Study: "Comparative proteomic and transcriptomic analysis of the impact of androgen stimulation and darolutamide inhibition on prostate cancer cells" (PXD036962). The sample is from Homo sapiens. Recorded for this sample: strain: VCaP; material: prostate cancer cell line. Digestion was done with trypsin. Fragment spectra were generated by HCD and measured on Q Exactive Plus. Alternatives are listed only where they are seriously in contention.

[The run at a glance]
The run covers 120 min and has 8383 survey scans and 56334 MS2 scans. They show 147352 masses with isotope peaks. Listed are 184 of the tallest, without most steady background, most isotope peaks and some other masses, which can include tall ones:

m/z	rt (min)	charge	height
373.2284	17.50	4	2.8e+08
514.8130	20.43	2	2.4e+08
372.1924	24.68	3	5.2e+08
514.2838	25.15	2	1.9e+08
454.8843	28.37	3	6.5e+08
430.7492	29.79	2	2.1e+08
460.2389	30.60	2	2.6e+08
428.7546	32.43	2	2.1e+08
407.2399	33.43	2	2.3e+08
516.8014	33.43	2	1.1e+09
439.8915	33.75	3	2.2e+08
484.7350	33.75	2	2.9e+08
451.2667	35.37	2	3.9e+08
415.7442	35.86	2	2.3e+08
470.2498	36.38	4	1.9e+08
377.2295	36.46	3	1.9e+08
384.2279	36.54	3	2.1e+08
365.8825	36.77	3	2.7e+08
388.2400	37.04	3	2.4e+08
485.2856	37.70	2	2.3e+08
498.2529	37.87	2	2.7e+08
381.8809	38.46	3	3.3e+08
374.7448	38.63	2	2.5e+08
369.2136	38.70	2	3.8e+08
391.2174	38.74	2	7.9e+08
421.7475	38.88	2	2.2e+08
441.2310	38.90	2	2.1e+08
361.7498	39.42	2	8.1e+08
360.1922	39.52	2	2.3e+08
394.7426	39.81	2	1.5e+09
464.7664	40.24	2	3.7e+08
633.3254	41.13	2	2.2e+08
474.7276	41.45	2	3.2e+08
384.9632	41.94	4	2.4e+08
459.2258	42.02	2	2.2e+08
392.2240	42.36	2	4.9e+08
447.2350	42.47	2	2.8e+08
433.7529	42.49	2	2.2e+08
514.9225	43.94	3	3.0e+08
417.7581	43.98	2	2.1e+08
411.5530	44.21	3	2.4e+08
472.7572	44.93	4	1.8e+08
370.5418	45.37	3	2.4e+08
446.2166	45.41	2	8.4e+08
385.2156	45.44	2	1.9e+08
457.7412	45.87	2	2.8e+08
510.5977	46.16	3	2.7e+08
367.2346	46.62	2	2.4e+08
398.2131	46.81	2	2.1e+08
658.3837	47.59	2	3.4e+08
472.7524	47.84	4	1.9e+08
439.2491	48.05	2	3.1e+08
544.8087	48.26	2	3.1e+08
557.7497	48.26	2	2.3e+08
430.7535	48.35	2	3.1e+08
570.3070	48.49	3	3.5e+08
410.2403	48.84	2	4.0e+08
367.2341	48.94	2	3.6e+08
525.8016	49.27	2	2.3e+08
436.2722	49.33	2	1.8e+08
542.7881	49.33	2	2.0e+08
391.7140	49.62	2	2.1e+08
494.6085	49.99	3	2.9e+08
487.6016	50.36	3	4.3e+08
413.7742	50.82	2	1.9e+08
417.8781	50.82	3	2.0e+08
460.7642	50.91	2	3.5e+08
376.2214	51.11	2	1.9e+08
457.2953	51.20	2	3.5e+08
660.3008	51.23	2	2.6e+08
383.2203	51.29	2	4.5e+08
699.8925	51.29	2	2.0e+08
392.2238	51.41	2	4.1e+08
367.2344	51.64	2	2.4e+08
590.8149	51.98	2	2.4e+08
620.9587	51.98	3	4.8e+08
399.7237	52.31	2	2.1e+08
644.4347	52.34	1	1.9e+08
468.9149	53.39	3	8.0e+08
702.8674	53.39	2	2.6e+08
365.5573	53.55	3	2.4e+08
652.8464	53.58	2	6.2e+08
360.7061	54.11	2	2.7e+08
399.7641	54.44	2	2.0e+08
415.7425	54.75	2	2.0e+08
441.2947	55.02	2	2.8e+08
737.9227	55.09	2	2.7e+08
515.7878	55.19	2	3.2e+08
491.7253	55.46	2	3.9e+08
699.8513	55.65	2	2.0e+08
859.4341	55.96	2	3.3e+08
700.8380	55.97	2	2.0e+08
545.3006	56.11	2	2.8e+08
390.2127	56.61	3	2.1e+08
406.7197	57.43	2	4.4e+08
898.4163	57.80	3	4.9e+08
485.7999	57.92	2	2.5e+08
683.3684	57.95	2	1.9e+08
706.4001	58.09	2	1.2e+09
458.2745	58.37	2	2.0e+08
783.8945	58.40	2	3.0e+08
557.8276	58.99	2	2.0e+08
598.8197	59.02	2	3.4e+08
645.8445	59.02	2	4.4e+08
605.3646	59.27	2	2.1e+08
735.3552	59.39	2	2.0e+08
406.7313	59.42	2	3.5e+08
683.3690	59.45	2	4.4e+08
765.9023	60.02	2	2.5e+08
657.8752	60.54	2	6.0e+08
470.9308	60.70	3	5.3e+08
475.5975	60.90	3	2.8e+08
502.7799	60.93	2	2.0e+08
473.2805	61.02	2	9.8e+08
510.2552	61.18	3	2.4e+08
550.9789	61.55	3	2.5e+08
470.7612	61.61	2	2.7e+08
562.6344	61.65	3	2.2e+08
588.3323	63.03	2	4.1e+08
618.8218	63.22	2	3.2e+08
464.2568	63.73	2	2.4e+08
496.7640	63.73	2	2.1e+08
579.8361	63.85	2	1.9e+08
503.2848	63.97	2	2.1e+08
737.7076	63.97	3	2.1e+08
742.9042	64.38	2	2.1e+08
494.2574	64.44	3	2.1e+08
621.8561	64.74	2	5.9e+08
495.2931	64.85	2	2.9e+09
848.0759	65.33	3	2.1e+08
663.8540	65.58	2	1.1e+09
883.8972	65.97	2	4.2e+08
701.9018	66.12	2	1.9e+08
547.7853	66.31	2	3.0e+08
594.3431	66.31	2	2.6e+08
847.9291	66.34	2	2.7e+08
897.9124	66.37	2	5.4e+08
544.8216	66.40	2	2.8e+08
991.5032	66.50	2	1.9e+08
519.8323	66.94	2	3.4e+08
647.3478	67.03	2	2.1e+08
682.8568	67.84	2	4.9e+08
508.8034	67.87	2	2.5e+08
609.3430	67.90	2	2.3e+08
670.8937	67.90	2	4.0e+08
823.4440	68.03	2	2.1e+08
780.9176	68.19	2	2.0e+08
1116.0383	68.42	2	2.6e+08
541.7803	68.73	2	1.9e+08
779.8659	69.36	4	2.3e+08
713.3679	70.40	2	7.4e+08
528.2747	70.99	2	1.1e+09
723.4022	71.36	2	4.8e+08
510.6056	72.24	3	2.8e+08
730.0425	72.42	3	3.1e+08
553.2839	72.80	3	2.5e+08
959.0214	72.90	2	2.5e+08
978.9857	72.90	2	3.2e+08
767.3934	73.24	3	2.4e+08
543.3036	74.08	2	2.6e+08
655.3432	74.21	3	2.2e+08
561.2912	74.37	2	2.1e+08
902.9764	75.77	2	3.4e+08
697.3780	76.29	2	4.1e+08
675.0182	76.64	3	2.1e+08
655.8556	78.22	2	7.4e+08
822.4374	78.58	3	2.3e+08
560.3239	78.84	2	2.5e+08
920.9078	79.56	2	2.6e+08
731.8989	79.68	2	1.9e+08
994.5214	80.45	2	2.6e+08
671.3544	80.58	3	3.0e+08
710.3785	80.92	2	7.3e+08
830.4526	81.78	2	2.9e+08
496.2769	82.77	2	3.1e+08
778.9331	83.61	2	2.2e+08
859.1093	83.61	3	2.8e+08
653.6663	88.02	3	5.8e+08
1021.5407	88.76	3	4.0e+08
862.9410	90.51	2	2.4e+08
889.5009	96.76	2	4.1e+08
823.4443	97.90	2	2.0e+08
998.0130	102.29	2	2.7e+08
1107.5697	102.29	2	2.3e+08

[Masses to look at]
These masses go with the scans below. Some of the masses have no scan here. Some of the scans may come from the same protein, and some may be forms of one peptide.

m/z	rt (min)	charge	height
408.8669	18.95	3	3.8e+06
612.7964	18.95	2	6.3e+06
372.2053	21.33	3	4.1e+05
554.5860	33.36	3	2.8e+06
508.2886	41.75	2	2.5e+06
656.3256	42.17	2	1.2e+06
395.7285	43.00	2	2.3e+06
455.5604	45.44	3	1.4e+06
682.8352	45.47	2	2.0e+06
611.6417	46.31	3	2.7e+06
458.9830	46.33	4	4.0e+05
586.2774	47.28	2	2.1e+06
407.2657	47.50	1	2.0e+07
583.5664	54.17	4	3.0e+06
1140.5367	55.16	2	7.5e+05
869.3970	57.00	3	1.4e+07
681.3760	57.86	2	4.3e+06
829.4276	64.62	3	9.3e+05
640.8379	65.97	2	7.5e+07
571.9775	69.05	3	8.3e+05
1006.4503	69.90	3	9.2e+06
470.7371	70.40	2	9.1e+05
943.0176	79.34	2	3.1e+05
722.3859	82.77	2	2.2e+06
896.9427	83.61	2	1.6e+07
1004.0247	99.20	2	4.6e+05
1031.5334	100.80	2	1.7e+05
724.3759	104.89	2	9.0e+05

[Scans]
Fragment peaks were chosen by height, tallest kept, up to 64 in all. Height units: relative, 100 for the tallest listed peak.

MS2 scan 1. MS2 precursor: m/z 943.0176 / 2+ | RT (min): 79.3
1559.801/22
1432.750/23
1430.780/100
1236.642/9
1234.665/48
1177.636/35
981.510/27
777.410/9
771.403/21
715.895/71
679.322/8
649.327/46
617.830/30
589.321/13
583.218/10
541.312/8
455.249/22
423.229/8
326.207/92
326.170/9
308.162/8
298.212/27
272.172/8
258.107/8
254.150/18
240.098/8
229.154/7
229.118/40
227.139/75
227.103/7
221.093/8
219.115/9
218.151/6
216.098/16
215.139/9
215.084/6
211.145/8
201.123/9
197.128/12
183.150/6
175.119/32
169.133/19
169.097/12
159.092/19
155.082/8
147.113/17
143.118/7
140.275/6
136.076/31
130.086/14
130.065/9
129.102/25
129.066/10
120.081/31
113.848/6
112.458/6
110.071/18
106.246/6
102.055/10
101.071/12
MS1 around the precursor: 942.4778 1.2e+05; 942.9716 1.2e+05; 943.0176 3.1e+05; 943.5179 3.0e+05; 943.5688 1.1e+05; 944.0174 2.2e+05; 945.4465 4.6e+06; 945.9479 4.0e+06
Candidate peptides:
- [Formyl]-VVVEPVGPVGFKPETFR	85%
What each peak is:
102.055 imm E
120.081 imm F
155.082 int GP
169.133 int PV-CO
175.119 y1
197.128 int PV
201.123 int VE-CO
227.103 int EP
227.139 b2
229.118 int VE
254.150 int PVG
298.212 a3
308.162 int VEP-H2O
326.170 int VEP
326.207 b3
423.229 y3
455.249 b4
589.321 y10++
617.830 y11++
649.327 y5
715.895 y13++
771.403 y14-H2O++
981.510 y8
1177.636 y10
1234.665 y11
1430.780 y13
1559.801 y14

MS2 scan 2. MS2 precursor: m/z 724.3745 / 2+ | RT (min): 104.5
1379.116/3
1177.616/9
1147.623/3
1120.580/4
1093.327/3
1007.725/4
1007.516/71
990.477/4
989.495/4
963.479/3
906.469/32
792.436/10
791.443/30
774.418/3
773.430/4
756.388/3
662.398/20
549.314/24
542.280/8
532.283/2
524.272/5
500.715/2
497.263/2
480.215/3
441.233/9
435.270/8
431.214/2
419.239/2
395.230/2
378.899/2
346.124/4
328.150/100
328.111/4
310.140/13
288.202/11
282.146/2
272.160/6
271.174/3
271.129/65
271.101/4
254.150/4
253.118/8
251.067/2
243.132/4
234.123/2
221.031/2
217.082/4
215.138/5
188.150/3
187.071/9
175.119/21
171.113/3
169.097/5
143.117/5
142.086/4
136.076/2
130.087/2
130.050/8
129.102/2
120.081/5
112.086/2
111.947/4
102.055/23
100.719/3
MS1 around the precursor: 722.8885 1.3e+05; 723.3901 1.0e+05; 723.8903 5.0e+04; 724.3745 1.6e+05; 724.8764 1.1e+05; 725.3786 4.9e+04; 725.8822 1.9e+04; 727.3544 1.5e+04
Candidate peptides:
- [Formyl]-LEGLTDEINFLR	90%
What each peak is:
102.055 imm E
112.086 imm R-NH3
120.081 imm F
142.086 b1
143.117 int GL-CO
171.113 int GL
175.119 y1
187.071 int EG
215.138 int LT
217.082 int TD
243.132 a2
253.118 b2-H2O
254.150 int GLT-H2O
271.129 b2
271.174 y2-NH3
272.160 int GLT
288.202 y2
310.140 b3-H2O
328.111 int TDE-H2O
328.150 b3
346.124 int TDE
435.270 y3
441.233 b4
524.272 b5-H2O
532.283 y4-NH3
542.280 b5
549.314 y4
662.398 y5
773.430 y6-H2O
774.418 y6-NH3
791.443 y6
906.469 y7
989.495 y8-H2O
990.477 y8-NH3
1007.516 y8
1177.616 y10

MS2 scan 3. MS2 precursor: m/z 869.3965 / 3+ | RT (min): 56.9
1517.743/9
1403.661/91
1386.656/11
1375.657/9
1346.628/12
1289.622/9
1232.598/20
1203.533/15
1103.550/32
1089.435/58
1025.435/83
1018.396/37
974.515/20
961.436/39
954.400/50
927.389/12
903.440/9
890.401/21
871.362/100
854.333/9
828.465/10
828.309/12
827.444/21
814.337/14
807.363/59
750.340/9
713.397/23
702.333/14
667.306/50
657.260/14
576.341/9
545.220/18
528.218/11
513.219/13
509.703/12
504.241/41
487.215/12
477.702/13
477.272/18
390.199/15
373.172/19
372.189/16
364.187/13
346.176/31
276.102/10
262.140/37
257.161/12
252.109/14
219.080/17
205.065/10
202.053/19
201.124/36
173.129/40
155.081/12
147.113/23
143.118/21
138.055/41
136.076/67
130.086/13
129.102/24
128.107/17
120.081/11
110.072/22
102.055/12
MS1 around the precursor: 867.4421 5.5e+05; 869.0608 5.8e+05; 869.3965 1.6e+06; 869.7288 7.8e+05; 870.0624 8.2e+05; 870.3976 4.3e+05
Candidate peptides:
- AGEGLGTSSGDAISGTDHN[Deamidated]SLDSSLTR	35%
- AGEGLGTSSGDAISGTDHNSLDSSLTR[Deamidated]	5%
The doubt is over which residue is modified.
What each peak is, taking the likeliest candidate:
102.055 imm E
110.072 imm H
702.333 y13++
807.363 b18++
1203.533 b14
1346.628 y12
1403.661 y13

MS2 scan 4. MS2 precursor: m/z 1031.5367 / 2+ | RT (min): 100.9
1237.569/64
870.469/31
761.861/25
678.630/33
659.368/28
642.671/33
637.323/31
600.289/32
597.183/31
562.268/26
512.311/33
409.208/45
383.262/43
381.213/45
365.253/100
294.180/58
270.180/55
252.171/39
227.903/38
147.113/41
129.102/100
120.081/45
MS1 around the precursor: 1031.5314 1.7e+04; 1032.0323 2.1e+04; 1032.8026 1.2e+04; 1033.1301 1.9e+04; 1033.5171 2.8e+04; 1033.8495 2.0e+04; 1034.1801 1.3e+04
Candidate peptides:
- [Formyl]-LKLEAELGNMQGLVEDFK	35%
What each peak is:
120.081 imm F
129.102 y1-H2O
147.113 y1
252.171 b2-H2O
270.180 b2
294.180 y2
365.253 b3-H2O
383.262 b3
409.208 y3
512.311 b4
637.323 y5
1237.569 y11

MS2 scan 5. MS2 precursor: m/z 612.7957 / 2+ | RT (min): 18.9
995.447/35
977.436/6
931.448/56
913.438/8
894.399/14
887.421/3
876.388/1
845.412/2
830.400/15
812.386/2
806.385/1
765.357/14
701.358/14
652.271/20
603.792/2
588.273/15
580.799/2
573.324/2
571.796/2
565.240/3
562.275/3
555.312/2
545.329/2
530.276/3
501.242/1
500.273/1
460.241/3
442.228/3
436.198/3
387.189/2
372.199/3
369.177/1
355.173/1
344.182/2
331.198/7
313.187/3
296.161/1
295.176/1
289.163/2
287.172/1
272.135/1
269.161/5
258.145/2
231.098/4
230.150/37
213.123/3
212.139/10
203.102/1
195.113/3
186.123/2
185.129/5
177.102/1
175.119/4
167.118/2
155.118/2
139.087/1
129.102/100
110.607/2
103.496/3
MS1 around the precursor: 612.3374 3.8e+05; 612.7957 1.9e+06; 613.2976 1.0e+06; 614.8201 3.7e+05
Candidate peptides:
- TKTEISEM[Oxidation]NR	99%
What each peak is:
175.119 y1
212.139 b2-H2O
213.123 b2-NH3
230.150 b2
272.135 y2-NH3
289.163 y2
313.187 b3-H2O
331.198 b3
344.182 int TEI
372.199 y3-CH4SO
436.198 y3
442.228 b4-H2O
460.241 b4
501.242 y4-CH4SO
530.276 y9-CH4SO++
545.329 a5
555.312 b5-H2O
562.275 y9++
565.240 y4
573.324 b5
580.799 prec-CH4SO++
588.273 y5-CH4SO
603.792 prec-H2O++
652.271 y5
701.358 y6-CH4SO
765.357 y6
830.400 y7-CH4SO
876.388 y7-H2O
894.399 y7
931.448 y8-CH4SO
977.436 y8-H2O
995.447 y8

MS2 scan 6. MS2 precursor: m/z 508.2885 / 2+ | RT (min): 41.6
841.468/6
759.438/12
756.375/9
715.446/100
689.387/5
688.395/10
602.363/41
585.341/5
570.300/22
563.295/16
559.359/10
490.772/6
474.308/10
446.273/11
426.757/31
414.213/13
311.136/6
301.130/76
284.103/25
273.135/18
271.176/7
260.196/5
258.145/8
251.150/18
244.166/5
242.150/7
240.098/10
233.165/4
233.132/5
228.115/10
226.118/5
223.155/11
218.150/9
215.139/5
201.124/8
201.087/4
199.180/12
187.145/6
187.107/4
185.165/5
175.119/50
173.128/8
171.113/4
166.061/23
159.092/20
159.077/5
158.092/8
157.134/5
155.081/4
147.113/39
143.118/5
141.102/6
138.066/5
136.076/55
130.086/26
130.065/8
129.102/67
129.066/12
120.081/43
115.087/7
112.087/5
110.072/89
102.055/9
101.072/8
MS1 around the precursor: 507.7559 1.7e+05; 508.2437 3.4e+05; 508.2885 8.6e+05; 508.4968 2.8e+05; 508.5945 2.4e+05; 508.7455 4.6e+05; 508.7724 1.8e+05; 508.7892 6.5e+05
Candidate peptides:
- YHLQSVIR	99%
What each peak is:
101.072 imm Q
110.072 imm H
112.087 imm R-NH3
136.076 imm Y
158.092 y1-NH3
175.119 y1
187.107 int SV
223.155 int HL-CO
242.150 int LQ
251.150 int HL
271.176 y2-NH3
273.135 a2
301.130 b2
414.213 b3
426.757 y7++
474.308 y4
585.341 y5-NH3
602.363 y5
715.446 y6

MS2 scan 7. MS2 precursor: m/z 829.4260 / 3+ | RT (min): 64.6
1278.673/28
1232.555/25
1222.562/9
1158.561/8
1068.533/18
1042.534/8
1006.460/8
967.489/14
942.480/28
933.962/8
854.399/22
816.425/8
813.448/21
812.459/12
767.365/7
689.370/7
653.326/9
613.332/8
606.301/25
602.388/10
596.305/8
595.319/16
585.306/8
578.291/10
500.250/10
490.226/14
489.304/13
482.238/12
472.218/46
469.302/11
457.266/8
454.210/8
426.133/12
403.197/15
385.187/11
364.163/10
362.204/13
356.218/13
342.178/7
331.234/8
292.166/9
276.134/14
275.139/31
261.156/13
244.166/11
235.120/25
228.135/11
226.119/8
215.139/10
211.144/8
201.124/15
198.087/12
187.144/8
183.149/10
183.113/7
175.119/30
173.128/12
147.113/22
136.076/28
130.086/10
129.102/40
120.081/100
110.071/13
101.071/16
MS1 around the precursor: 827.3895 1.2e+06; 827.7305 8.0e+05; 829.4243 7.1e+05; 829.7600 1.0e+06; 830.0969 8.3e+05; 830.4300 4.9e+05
Candidate peptides:
- [Formyl]-VFQSLPHENKPLTLSNYQTNK	90%
What each peak is:
101.071 imm Q
110.071 imm H
120.081 imm F
129.102 y1-H2O
130.086 y1-NH3
136.076 imm Y
147.113 y1
173.128 int SL-CO
183.113 int SL-H2O
183.149 int LP-CO
187.144 int LT-CO
201.124 int SL
211.144 int LP
215.139 int LT
235.120 int PH
261.156 y2
275.139 b2
276.134 int FQ
362.204 y3
364.163 int PHE
385.187 b3-H2O
403.197 b3
472.218 b4-H2O
490.226 b4
585.306 b5-H2O
606.301 int PHENK
653.326 y5
767.365 y6
816.425 y14-H2O++
854.399 y7
933.962 y16-NH3++
942.480 y16++
967.489 y8
1042.534 y18++
1068.533 y9
1278.673 y11

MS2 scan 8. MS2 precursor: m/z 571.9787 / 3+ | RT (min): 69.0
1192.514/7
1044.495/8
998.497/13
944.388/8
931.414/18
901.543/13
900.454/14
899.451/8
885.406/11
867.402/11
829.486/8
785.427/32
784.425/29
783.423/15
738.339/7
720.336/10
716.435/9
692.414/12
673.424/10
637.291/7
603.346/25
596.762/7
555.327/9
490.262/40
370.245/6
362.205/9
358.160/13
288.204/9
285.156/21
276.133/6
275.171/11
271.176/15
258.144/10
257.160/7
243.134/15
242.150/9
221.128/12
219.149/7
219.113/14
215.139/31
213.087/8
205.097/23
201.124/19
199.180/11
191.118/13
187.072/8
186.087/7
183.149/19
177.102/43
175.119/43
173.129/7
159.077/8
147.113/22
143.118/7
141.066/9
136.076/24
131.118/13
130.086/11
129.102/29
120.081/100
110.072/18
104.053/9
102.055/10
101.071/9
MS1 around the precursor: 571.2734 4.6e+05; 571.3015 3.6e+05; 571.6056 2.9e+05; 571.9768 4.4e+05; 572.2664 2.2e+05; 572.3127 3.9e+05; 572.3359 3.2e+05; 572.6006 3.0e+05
Candidate peptides:
- EQHIETFLILGASQK	99%
What each peak is:
101.071 imm Q
102.055 a1
110.072 imm H
120.081 imm F
129.102 y1-H2O
130.086 y1-NH3
147.113 y1
242.150 int LGA
257.160 y2-H2O
258.144 y2-NH3
275.171 y2
362.205 y3
490.262 y5
603.346 y6
637.291 b5
716.435 y7
720.336 b6-H2O
738.339 b6
784.425 y14-NH3++
867.402 b7-H2O
885.406 b7
998.497 b8

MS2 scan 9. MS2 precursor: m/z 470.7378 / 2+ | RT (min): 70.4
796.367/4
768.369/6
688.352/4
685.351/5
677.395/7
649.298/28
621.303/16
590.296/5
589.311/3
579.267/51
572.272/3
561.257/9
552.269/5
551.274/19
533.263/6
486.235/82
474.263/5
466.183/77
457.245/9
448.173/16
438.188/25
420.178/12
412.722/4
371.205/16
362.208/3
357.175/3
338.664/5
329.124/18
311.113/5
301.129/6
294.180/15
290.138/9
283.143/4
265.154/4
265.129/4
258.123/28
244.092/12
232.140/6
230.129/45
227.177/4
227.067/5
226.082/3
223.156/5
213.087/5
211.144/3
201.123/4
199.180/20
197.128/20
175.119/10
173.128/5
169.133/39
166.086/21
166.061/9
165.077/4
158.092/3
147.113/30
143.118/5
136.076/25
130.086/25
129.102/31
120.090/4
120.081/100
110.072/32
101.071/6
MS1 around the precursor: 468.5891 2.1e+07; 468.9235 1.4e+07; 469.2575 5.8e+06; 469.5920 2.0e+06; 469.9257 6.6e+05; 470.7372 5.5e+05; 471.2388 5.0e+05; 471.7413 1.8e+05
Candidate peptides:
- [Formyl]-HYHIPVF	85%
What each peak is:
110.072 imm H
120.081 imm F
136.076 imm Y
166.061 b1
166.086 y1
169.133 int PV-CO
197.128 int PV
211.144 int IP
265.154 y2
290.138 b4++
301.129 a2
311.113 b2-H2O
329.124 b2
338.664 b5++
362.208 y3
438.188 a3
448.173 b3-H2O
466.183 b3
551.274 a4
561.257 b4-H2O
579.267 b4

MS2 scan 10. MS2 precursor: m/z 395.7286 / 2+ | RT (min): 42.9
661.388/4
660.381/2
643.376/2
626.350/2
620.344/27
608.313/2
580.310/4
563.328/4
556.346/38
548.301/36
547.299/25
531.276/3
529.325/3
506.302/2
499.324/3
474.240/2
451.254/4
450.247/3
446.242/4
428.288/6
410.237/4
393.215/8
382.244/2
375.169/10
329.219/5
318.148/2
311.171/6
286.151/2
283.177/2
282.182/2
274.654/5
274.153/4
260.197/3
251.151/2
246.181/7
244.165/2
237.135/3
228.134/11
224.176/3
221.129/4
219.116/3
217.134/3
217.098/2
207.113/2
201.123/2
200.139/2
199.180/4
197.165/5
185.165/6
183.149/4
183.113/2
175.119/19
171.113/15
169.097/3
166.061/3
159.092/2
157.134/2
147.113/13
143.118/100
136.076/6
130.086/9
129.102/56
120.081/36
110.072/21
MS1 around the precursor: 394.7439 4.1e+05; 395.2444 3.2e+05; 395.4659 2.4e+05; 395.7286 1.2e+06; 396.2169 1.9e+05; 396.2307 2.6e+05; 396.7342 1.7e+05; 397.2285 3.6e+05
Candidate peptides:
- GLGGIM[Oxidation]VK	99%
What each peak is:
129.102 y1-H2O
130.086 y1-NH3
143.118 a2
147.113 y1
171.113 b2
200.139 a3
228.134 b3
246.181 y2
318.148 int GIM[Oxidation]
329.219 y3-CH4SO
375.169 int GGIM[Oxidation]
393.215 y3
499.324 y5-CH4SO
506.302 y4
556.346 y6-CH4SO
563.328 y5
620.344 y6

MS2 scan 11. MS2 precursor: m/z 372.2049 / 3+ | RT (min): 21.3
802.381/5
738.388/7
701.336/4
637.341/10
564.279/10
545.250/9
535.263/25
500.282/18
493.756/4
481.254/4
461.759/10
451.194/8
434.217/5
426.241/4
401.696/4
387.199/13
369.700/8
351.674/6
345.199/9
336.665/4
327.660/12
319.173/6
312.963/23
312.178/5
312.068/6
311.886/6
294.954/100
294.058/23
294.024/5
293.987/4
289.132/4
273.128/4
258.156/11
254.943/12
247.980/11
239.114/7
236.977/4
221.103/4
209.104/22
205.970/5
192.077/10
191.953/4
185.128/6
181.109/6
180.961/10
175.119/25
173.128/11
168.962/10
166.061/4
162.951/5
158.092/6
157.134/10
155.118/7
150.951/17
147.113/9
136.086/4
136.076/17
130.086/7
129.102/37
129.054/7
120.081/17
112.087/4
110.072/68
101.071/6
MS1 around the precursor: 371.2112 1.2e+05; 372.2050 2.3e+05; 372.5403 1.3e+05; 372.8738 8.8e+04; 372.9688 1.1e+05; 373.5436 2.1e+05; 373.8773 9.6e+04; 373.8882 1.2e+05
Candidate peptides:
- KALTHLEM[Oxidation]R	99%
What each peak is:
110.072 imm H
112.087 imm R-NH3
158.092 y1-NH3
175.119 y1
258.156 y2-CH4SO
369.700 y6-CH4SO++
387.199 y3-CH4SO
401.696 y6++
451.194 y3
461.759 y8-CH4SO++
493.756 y8++
500.282 y4-CH4SO
564.279 y4
637.341 y5-CH4SO
701.336 y5
738.388 y6-CH4SO
802.381 y6

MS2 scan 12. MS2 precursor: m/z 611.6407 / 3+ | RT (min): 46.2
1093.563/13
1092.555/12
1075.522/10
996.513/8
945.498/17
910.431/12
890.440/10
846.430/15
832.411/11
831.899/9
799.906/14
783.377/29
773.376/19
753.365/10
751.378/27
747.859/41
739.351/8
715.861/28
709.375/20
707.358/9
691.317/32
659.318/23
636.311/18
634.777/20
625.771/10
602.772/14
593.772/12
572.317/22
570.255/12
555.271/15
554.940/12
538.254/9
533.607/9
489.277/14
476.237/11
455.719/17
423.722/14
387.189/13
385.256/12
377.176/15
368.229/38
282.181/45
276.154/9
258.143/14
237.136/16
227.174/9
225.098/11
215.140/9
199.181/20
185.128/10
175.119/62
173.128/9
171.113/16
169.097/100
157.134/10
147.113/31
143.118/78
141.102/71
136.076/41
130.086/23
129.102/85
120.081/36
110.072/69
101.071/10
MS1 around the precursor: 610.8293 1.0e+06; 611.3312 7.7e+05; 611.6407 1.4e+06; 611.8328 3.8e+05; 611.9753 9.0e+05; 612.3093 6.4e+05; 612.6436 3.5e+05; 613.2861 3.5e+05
Candidate peptides:
- GIPALIENDHHM[Oxidation]NSIR	99%
What each peak is:
110.072 imm H
143.118 a2
171.113 b2
175.119 y1
282.181 int IPA
387.189 y6++
423.722 y7-CH4SO++
455.719 y7++
489.277 y4
538.254 y9-CH4SO++
554.940 y14+++
555.271 y14+++ iso1
570.255 y9++
572.317 y5-CH4SO
602.772 y10-CH4SO++
625.771 y10-H2O++
634.777 y10++
636.311 y5
659.318 y11-CH4SO++
691.317 y11++
709.375 y6-CH4SO
715.861 y12-CH4SO++
739.351 y12-NH3++
747.859 y12++
751.378 y13-CH4SO++
773.376 y6
783.377 y13++
799.906 y14-CH4SO++
831.899 y14++
846.430 y7-CH4SO
910.431 y7

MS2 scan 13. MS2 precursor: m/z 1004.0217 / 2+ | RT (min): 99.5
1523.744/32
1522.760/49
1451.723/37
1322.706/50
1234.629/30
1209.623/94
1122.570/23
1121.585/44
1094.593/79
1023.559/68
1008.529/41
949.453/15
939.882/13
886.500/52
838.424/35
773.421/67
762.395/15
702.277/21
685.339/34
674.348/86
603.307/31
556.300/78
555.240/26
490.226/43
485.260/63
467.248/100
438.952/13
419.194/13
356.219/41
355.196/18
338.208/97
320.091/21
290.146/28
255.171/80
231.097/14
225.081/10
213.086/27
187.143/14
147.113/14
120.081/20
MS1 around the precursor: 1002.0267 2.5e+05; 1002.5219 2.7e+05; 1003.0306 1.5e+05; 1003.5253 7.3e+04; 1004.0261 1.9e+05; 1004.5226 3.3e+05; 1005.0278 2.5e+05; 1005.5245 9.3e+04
Candidate peptides:
- [Formyl]-ILTEAEIDAHLVALAERD	90%
What each peak is:
213.086 int TE-H2O
231.097 int TE
255.171 b2
290.146 y2
338.208 b3-H2O
356.219 b3
419.194 y3
467.248 b4-H2O
485.260 b4
490.226 y4
556.300 b5
603.307 y5
674.348 y6
685.339 b6
773.421 y7
886.500 y8
1023.559 y9
1094.593 y10
1209.623 y11
1234.629 b11
1322.706 y12

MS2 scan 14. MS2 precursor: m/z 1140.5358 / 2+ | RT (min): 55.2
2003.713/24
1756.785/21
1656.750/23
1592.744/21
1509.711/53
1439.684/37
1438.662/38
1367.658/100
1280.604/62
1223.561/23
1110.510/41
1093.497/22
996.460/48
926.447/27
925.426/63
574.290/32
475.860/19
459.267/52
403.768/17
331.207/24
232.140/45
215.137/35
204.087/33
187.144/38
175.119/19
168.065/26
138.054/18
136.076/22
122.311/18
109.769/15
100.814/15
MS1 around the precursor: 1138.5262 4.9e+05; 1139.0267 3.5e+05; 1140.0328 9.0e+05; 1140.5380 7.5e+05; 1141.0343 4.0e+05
Candidate peptides:
- TIGSTYM[Oxidation]AASGLNASTYDQVGR with an M+1 precursor	99%
What each peak is:
136.076 imm Y
175.119 y1
187.144 a2
215.137 b2
232.140 y2
331.207 y3
459.267 y4
574.290 y5
925.426 y8
996.460 y9
1093.497 y10-NH3
1110.510 y10
1280.604 y12
1367.658 y13
1438.662 y14
1509.711 y15
1656.750 y16
1756.785 b18-CH4SO

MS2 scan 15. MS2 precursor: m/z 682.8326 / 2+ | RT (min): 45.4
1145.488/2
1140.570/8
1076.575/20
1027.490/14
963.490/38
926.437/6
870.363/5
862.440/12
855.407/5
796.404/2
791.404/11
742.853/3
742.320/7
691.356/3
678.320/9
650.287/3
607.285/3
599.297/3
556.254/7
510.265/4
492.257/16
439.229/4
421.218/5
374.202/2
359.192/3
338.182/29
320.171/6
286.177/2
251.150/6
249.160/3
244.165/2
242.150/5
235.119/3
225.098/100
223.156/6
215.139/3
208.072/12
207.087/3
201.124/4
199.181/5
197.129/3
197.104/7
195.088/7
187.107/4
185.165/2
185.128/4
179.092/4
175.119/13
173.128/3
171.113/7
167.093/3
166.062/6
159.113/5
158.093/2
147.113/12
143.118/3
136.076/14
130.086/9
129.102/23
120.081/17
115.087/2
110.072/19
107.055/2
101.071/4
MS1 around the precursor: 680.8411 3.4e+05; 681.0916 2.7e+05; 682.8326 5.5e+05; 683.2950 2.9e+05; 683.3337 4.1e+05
Candidate peptides:
- SHITALADYAM[Oxidation]R	99%
What each peak is:
110.072 imm H
136.076 imm Y
158.093 y1-NH3
175.119 y1
185.128 int AL
197.104 a2
197.129 int IT-H2O
207.087 b2-H2O
215.139 int IT
223.156 int HI-CO
225.098 b2
251.150 int HI
286.177 int ITA
320.171 b3-H2O
338.182 b3
421.218 b4-H2O
439.229 b4
492.257 b5-H2O
510.265 b5
556.254 y4
607.285 y5-CH4SO
678.320 y6-CH4SO
742.320 y6
791.404 b8-H2O
855.407 y7
862.440 y8-CH4SO
926.437 y8
963.490 y9-CH4SO
1027.490 y9
1076.575 y10-CH4SO
1140.570 y10

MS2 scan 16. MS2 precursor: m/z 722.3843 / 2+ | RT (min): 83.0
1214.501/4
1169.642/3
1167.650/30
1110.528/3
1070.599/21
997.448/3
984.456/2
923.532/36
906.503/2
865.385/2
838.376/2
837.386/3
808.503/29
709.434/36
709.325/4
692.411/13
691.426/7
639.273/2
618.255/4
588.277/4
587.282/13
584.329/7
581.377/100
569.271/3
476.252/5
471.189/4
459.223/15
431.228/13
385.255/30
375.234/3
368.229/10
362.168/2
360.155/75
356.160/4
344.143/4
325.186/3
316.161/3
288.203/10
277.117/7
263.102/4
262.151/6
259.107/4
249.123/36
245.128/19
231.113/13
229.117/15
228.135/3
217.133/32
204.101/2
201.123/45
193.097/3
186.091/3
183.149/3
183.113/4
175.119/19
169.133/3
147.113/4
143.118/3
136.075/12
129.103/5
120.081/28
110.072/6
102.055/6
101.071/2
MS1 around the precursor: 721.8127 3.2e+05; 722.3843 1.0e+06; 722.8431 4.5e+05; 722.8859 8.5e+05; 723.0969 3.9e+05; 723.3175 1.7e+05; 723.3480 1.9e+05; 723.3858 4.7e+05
Candidate peptides:
- EFPFDVQPVPLR	99%
What each peak is:
101.071 imm Q
102.055 a1
120.081 imm F
175.119 y1
217.133 int FP-CO
228.135 int VQ
245.128 int FP
249.123 a2
259.107 b2-H2O
263.102 int FD
277.117 b2
288.203 y2
325.186 int VQP
356.160 b3-H2O
360.155 int PFD
368.229 y3-NH3
385.255 y3
459.223 int PFDV
581.377 y5
584.329 y10++
587.282 int PFDVQ
618.255 b5-H2O
692.411 y6-NH3
709.434 y6
808.503 y7
906.503 y8-NH3
923.532 y8
1070.599 y9
1167.650 y10

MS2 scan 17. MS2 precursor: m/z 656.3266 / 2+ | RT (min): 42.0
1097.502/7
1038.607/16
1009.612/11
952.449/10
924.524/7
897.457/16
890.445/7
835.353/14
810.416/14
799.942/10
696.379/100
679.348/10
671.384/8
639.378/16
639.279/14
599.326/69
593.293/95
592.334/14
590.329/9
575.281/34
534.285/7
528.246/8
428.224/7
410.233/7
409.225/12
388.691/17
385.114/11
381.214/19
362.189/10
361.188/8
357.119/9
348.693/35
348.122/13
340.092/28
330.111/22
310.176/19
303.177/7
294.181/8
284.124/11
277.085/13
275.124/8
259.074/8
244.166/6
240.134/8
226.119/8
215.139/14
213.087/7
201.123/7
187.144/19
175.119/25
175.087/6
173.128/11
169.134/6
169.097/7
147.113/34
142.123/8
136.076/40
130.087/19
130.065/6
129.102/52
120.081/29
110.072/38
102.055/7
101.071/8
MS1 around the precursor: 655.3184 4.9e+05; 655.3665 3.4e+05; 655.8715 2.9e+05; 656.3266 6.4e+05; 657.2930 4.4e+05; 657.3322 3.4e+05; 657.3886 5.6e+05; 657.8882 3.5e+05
Candidate peptides: not identified

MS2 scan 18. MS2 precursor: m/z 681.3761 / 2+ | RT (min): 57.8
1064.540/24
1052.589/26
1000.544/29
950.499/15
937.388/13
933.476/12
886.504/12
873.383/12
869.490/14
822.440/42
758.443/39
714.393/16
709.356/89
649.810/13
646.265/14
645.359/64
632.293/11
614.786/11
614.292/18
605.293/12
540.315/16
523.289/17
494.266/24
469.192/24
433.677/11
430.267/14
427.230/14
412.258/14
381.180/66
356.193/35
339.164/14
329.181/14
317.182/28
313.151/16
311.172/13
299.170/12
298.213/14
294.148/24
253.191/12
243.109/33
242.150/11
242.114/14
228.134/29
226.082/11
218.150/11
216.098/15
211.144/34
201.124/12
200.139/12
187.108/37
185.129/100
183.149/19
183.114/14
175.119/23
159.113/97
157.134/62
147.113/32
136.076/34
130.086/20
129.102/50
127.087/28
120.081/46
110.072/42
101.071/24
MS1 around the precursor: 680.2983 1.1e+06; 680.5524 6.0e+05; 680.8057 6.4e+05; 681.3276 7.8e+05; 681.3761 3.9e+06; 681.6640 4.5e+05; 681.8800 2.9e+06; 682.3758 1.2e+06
Candidate peptides:
- LALNQISQISM[Oxidation]K	99%
What each peak is:
101.071 imm Q
129.102 y1-H2O
130.086 y1-NH3
147.113 y1
157.134 a2
185.129 b2
294.148 y2
298.213 b3
299.170 int ALN
311.172 int QIS-H2O
317.182 y3-CH4SO
329.181 int QIS
356.193 int LNQ
381.180 y3
412.258 b4
427.230 int ALNQ
430.267 y4-CH4SO
494.266 y4
523.289 b5-NH3
540.315 b5
605.293 y5-NH3
645.359 y6-CH4SO
709.356 y6
758.443 y7-CH4SO
822.440 y7
886.504 y8-CH4SO
933.476 y8-NH3
950.499 y8
1000.544 y9-CH4SO
1064.540 y9

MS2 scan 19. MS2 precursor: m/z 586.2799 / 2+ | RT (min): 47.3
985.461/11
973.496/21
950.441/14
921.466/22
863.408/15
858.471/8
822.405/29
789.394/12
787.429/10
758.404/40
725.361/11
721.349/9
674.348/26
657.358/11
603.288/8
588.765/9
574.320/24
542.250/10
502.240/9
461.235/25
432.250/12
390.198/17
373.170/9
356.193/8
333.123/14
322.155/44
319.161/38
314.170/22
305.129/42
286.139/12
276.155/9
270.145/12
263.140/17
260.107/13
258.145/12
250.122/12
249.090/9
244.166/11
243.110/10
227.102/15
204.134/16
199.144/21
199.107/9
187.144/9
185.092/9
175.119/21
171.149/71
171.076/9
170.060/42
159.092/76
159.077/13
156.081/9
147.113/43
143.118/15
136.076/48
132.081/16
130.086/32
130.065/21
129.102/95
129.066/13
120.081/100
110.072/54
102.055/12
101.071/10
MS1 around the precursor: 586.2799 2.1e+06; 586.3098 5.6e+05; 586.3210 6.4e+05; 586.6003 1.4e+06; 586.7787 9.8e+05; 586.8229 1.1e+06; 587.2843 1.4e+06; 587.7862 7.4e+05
Candidate peptides:
- WYTM[Oxidation]LANEK	90%
What each peak is:
102.055 imm E
129.102 y1-H2O
130.086 y1-NH3
136.076 imm Y
147.113 y1
159.092 imm W
258.145 y2-H2O
276.155 y2
322.155 a2
373.170 y3-NH3
390.198 y3
461.235 y4
574.320 y5
657.358 y6-CH4SO
721.349 y6
758.404 y7-CH4SO
822.405 y7
921.466 y8-CH4SO
985.461 y8

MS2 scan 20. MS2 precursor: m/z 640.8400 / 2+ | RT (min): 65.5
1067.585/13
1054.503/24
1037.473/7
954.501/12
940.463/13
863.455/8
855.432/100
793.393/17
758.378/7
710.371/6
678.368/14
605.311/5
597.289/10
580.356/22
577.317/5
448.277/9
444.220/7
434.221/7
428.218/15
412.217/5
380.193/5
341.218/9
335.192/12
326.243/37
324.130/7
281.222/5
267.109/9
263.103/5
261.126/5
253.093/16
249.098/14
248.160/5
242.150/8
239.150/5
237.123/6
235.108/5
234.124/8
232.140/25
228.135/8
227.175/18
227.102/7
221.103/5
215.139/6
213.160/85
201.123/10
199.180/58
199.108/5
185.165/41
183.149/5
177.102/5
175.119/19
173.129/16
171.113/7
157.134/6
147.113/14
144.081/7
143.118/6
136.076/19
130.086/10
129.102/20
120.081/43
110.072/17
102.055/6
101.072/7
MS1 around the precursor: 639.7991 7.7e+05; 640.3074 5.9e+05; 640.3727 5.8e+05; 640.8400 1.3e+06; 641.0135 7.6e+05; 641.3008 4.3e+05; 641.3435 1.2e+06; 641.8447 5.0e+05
Candidate peptides:
- LLNFDTELSTK	99%
What each peak is:
102.055 imm E
120.081 imm F
129.102 y1-H2O
130.086 y1-NH3
147.113 y1
199.180 a2
227.175 b2
248.160 y2
335.192 y3
341.218 b3
448.277 y4
577.317 y5
678.368 y6
793.393 y7
940.463 y8
1037.473 y9-NH3
1054.503 y9
Likely co-fragmented peptide: IVIVPSLNPDGR, charge 2, m/z 640.37; its peaks: y1 175.119, b2 213.160, y2 232.140, b3 326.243, y4 444.220, y7 758.378, y8 855.432, y9 954.501, y10 1067.585

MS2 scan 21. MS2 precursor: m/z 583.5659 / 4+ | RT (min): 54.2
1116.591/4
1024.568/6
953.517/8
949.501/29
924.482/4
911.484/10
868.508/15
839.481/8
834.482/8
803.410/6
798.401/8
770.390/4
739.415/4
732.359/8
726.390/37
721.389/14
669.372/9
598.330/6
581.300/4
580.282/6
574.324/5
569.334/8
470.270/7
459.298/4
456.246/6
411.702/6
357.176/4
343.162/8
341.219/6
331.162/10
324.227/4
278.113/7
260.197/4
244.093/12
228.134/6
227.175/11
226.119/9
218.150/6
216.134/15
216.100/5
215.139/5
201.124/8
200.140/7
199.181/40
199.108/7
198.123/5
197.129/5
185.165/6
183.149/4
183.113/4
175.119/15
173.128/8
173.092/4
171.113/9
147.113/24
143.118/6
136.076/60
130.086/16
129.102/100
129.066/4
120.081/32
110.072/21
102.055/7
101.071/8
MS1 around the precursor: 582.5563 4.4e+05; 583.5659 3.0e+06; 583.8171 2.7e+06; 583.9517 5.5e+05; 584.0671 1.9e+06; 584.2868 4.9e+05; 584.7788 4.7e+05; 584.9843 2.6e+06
Candidate peptides: unknown

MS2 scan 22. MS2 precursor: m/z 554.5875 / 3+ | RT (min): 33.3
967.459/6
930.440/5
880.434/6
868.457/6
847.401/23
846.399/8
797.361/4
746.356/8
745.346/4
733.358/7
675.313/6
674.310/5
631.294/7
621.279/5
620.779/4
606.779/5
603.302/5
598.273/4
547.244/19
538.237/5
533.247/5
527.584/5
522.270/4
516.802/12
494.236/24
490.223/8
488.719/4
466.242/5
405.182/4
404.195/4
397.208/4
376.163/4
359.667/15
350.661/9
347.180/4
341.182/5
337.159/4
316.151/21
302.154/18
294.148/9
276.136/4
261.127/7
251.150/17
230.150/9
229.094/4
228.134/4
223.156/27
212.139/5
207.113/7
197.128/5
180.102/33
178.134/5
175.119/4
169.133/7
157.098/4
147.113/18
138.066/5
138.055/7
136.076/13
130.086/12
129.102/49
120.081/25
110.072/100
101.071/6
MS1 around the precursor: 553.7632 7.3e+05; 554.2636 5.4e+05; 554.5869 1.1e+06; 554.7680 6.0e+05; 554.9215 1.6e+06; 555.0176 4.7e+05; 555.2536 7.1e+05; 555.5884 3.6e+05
Candidate peptides:
- HINEHSFNNFQM[Oxidation]K	99%
What each peak is:
101.071 imm Q
110.072 imm H
120.081 imm F
129.102 y1-H2O
130.086 y1-NH3
147.113 y1
223.156 a2
228.134 int IN
229.094 int NN
230.150 y2-CH4SO
251.150 b2
276.136 y2-H2O
294.148 y2
316.151 b5++
347.180 b3-H2O
350.661 b6-H2O++
359.667 b6++
376.163 int FNN
404.195 y3-H2O
405.182 y3-NH3
466.242 a4
490.223 b8++
494.236 b4
538.237 b9-H2O++
547.244 b9++
603.302 a5
620.779 b10++
621.279 b10++ iso1
631.294 b5
733.358 y6-CH4SO
797.361 y6
880.434 y7-CH4SO
967.459 y8-CH4SO
Likely co-fragmented peptide: LM[Oxidation]TAYNSYK, charge 2, m/z 553.76; its peaks: b2 261.127, y3 397.208, y5 674.310, y6 745.346, y7 846.399

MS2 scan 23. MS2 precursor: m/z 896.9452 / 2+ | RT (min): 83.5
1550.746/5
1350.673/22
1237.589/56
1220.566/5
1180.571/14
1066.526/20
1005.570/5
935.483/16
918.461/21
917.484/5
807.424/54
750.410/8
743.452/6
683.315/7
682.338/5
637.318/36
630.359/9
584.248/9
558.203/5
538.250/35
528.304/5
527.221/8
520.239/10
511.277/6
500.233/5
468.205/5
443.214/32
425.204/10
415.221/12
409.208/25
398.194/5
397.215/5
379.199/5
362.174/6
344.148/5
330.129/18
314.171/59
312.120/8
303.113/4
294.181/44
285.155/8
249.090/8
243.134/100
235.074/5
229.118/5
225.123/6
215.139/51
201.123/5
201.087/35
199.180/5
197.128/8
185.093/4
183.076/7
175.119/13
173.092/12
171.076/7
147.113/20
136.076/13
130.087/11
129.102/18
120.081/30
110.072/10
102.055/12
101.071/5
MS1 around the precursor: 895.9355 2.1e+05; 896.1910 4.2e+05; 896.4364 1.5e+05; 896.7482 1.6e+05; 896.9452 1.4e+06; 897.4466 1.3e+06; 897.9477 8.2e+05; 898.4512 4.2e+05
Candidate peptides:
- LEAELGNMQGLVEDFK	99%
What each peak is:
101.071 imm Q
102.055 imm E
120.081 imm F
129.102 y1-H2O
130.087 y1-NH3
147.113 y1
173.092 int EA-CO
183.076 int EA-H2O
201.087 int EA
201.123 int VE-CO
215.139 a2
225.123 b2-H2O
229.118 int VE
243.134 b2
285.155 int LGN
294.181 y2
303.113 int GNM
312.120 int EAE-H2O
314.171 b3
330.129 int EAE
344.148 int VED
409.208 y3
415.221 a4
425.204 b4-H2O
443.214 b4
520.239 y4-H2O
538.250 y4
637.318 y5
750.410 y6
807.424 y7
918.461 y8-NH3
935.483 y8
1066.526 y9
1180.571 y10
1220.566 y11-NH3
1237.589 y11
1350.673 y12
1550.746 y14

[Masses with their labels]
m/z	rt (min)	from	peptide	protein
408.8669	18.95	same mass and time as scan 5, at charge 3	TKTEISEM[Oxidation]NR	KRT8 (or a close relative)
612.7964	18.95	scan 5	TKTEISEM[Oxidation]NR	KRT8 (or a close relative)
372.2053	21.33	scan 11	KALTHLEM[Oxidation]R	MTA2
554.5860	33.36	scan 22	HINEHSFNNFQM[Oxidation]K	ADCY6
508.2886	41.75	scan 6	YHLQSVIR	PRR12
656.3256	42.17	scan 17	unknown	-
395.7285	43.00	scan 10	GLGGIM[Oxidation]VK	MTA2
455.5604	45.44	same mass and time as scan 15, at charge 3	SHITALADYAM[Oxidation]R	ADCY6
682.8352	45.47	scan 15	SHITALADYAM[Oxidation]R	ADCY6
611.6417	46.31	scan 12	GIPALIENDHHM[Oxidation]NSIR	AGL
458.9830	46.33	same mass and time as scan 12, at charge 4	GIPALIENDHHM[Oxidation]NSIR	AGL
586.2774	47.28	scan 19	WYTM[Oxidation]LANEK	SPRYD4
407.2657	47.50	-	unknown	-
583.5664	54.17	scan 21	unknown	-
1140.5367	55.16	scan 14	TIGSTYM[Oxidation]AASGLNASTYDQVGR with an M+1 precursor	ADCY6
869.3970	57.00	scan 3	AGEGLGTSSGDAISGTDHN[Deamidated]SLDSSLTR (only a guess)	PRR12, if the peptide is right
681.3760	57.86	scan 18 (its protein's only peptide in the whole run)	LALNQISQISM[Oxidation]K	MRRF (rests on one peptide)
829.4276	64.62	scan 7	[Formyl]-VFQSLPHENKPLTLSNYQTNK	CSTB
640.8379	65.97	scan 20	LLNFDTELSTK	RNF213
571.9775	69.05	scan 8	EQHIETFLILGASQK	ADCY6
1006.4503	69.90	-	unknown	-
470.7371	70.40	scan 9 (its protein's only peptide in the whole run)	[Formyl]-HYHIPVF	OTULINL (rests on one peptide)
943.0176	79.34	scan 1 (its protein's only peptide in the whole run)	[Formyl]-VVVEPVGPVGFKPETFR	MRPL37 (rests on one peptide)
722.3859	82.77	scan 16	EFPFDVQPVPLR	AIDA
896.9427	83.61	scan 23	LEAELGNMQGLVEDFK	KRT8 (or a close relative)
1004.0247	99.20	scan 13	[Formyl]-ILTEAEIDAHLVALAERD	PSMA6
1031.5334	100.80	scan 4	[Formyl]-LKLEAELGNMQGLVEDFK (only a guess)	KRT8 (or a close relative), if the peptide is right
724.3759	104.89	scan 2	[Formyl]-LEGLTDEINFLR	KRT8 (or a close relative)

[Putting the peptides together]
- Scans 2, 5 and 23: 3 peptides of Keratin, type II cytoskeletal 8 (KRT8, P05787). These scans cover residues 161-176, 214-225 and 303-312 of its 483 residues. Scan 4 may belong here too.
- Scans 8, 14, 15 and 22: 4 peptides of Adenylate cyclase type 6 (ADCY6, O43306). These scans cover residues 544-558, 1032-1065 and 1072-1084 of its 1168 residues.
- Scans 10 and 11: 2 peptides of Metastasis-associated protein MTA2 (MTA2, O94776). These scans cover residues 552-559 and 618-626 of its 668 residues.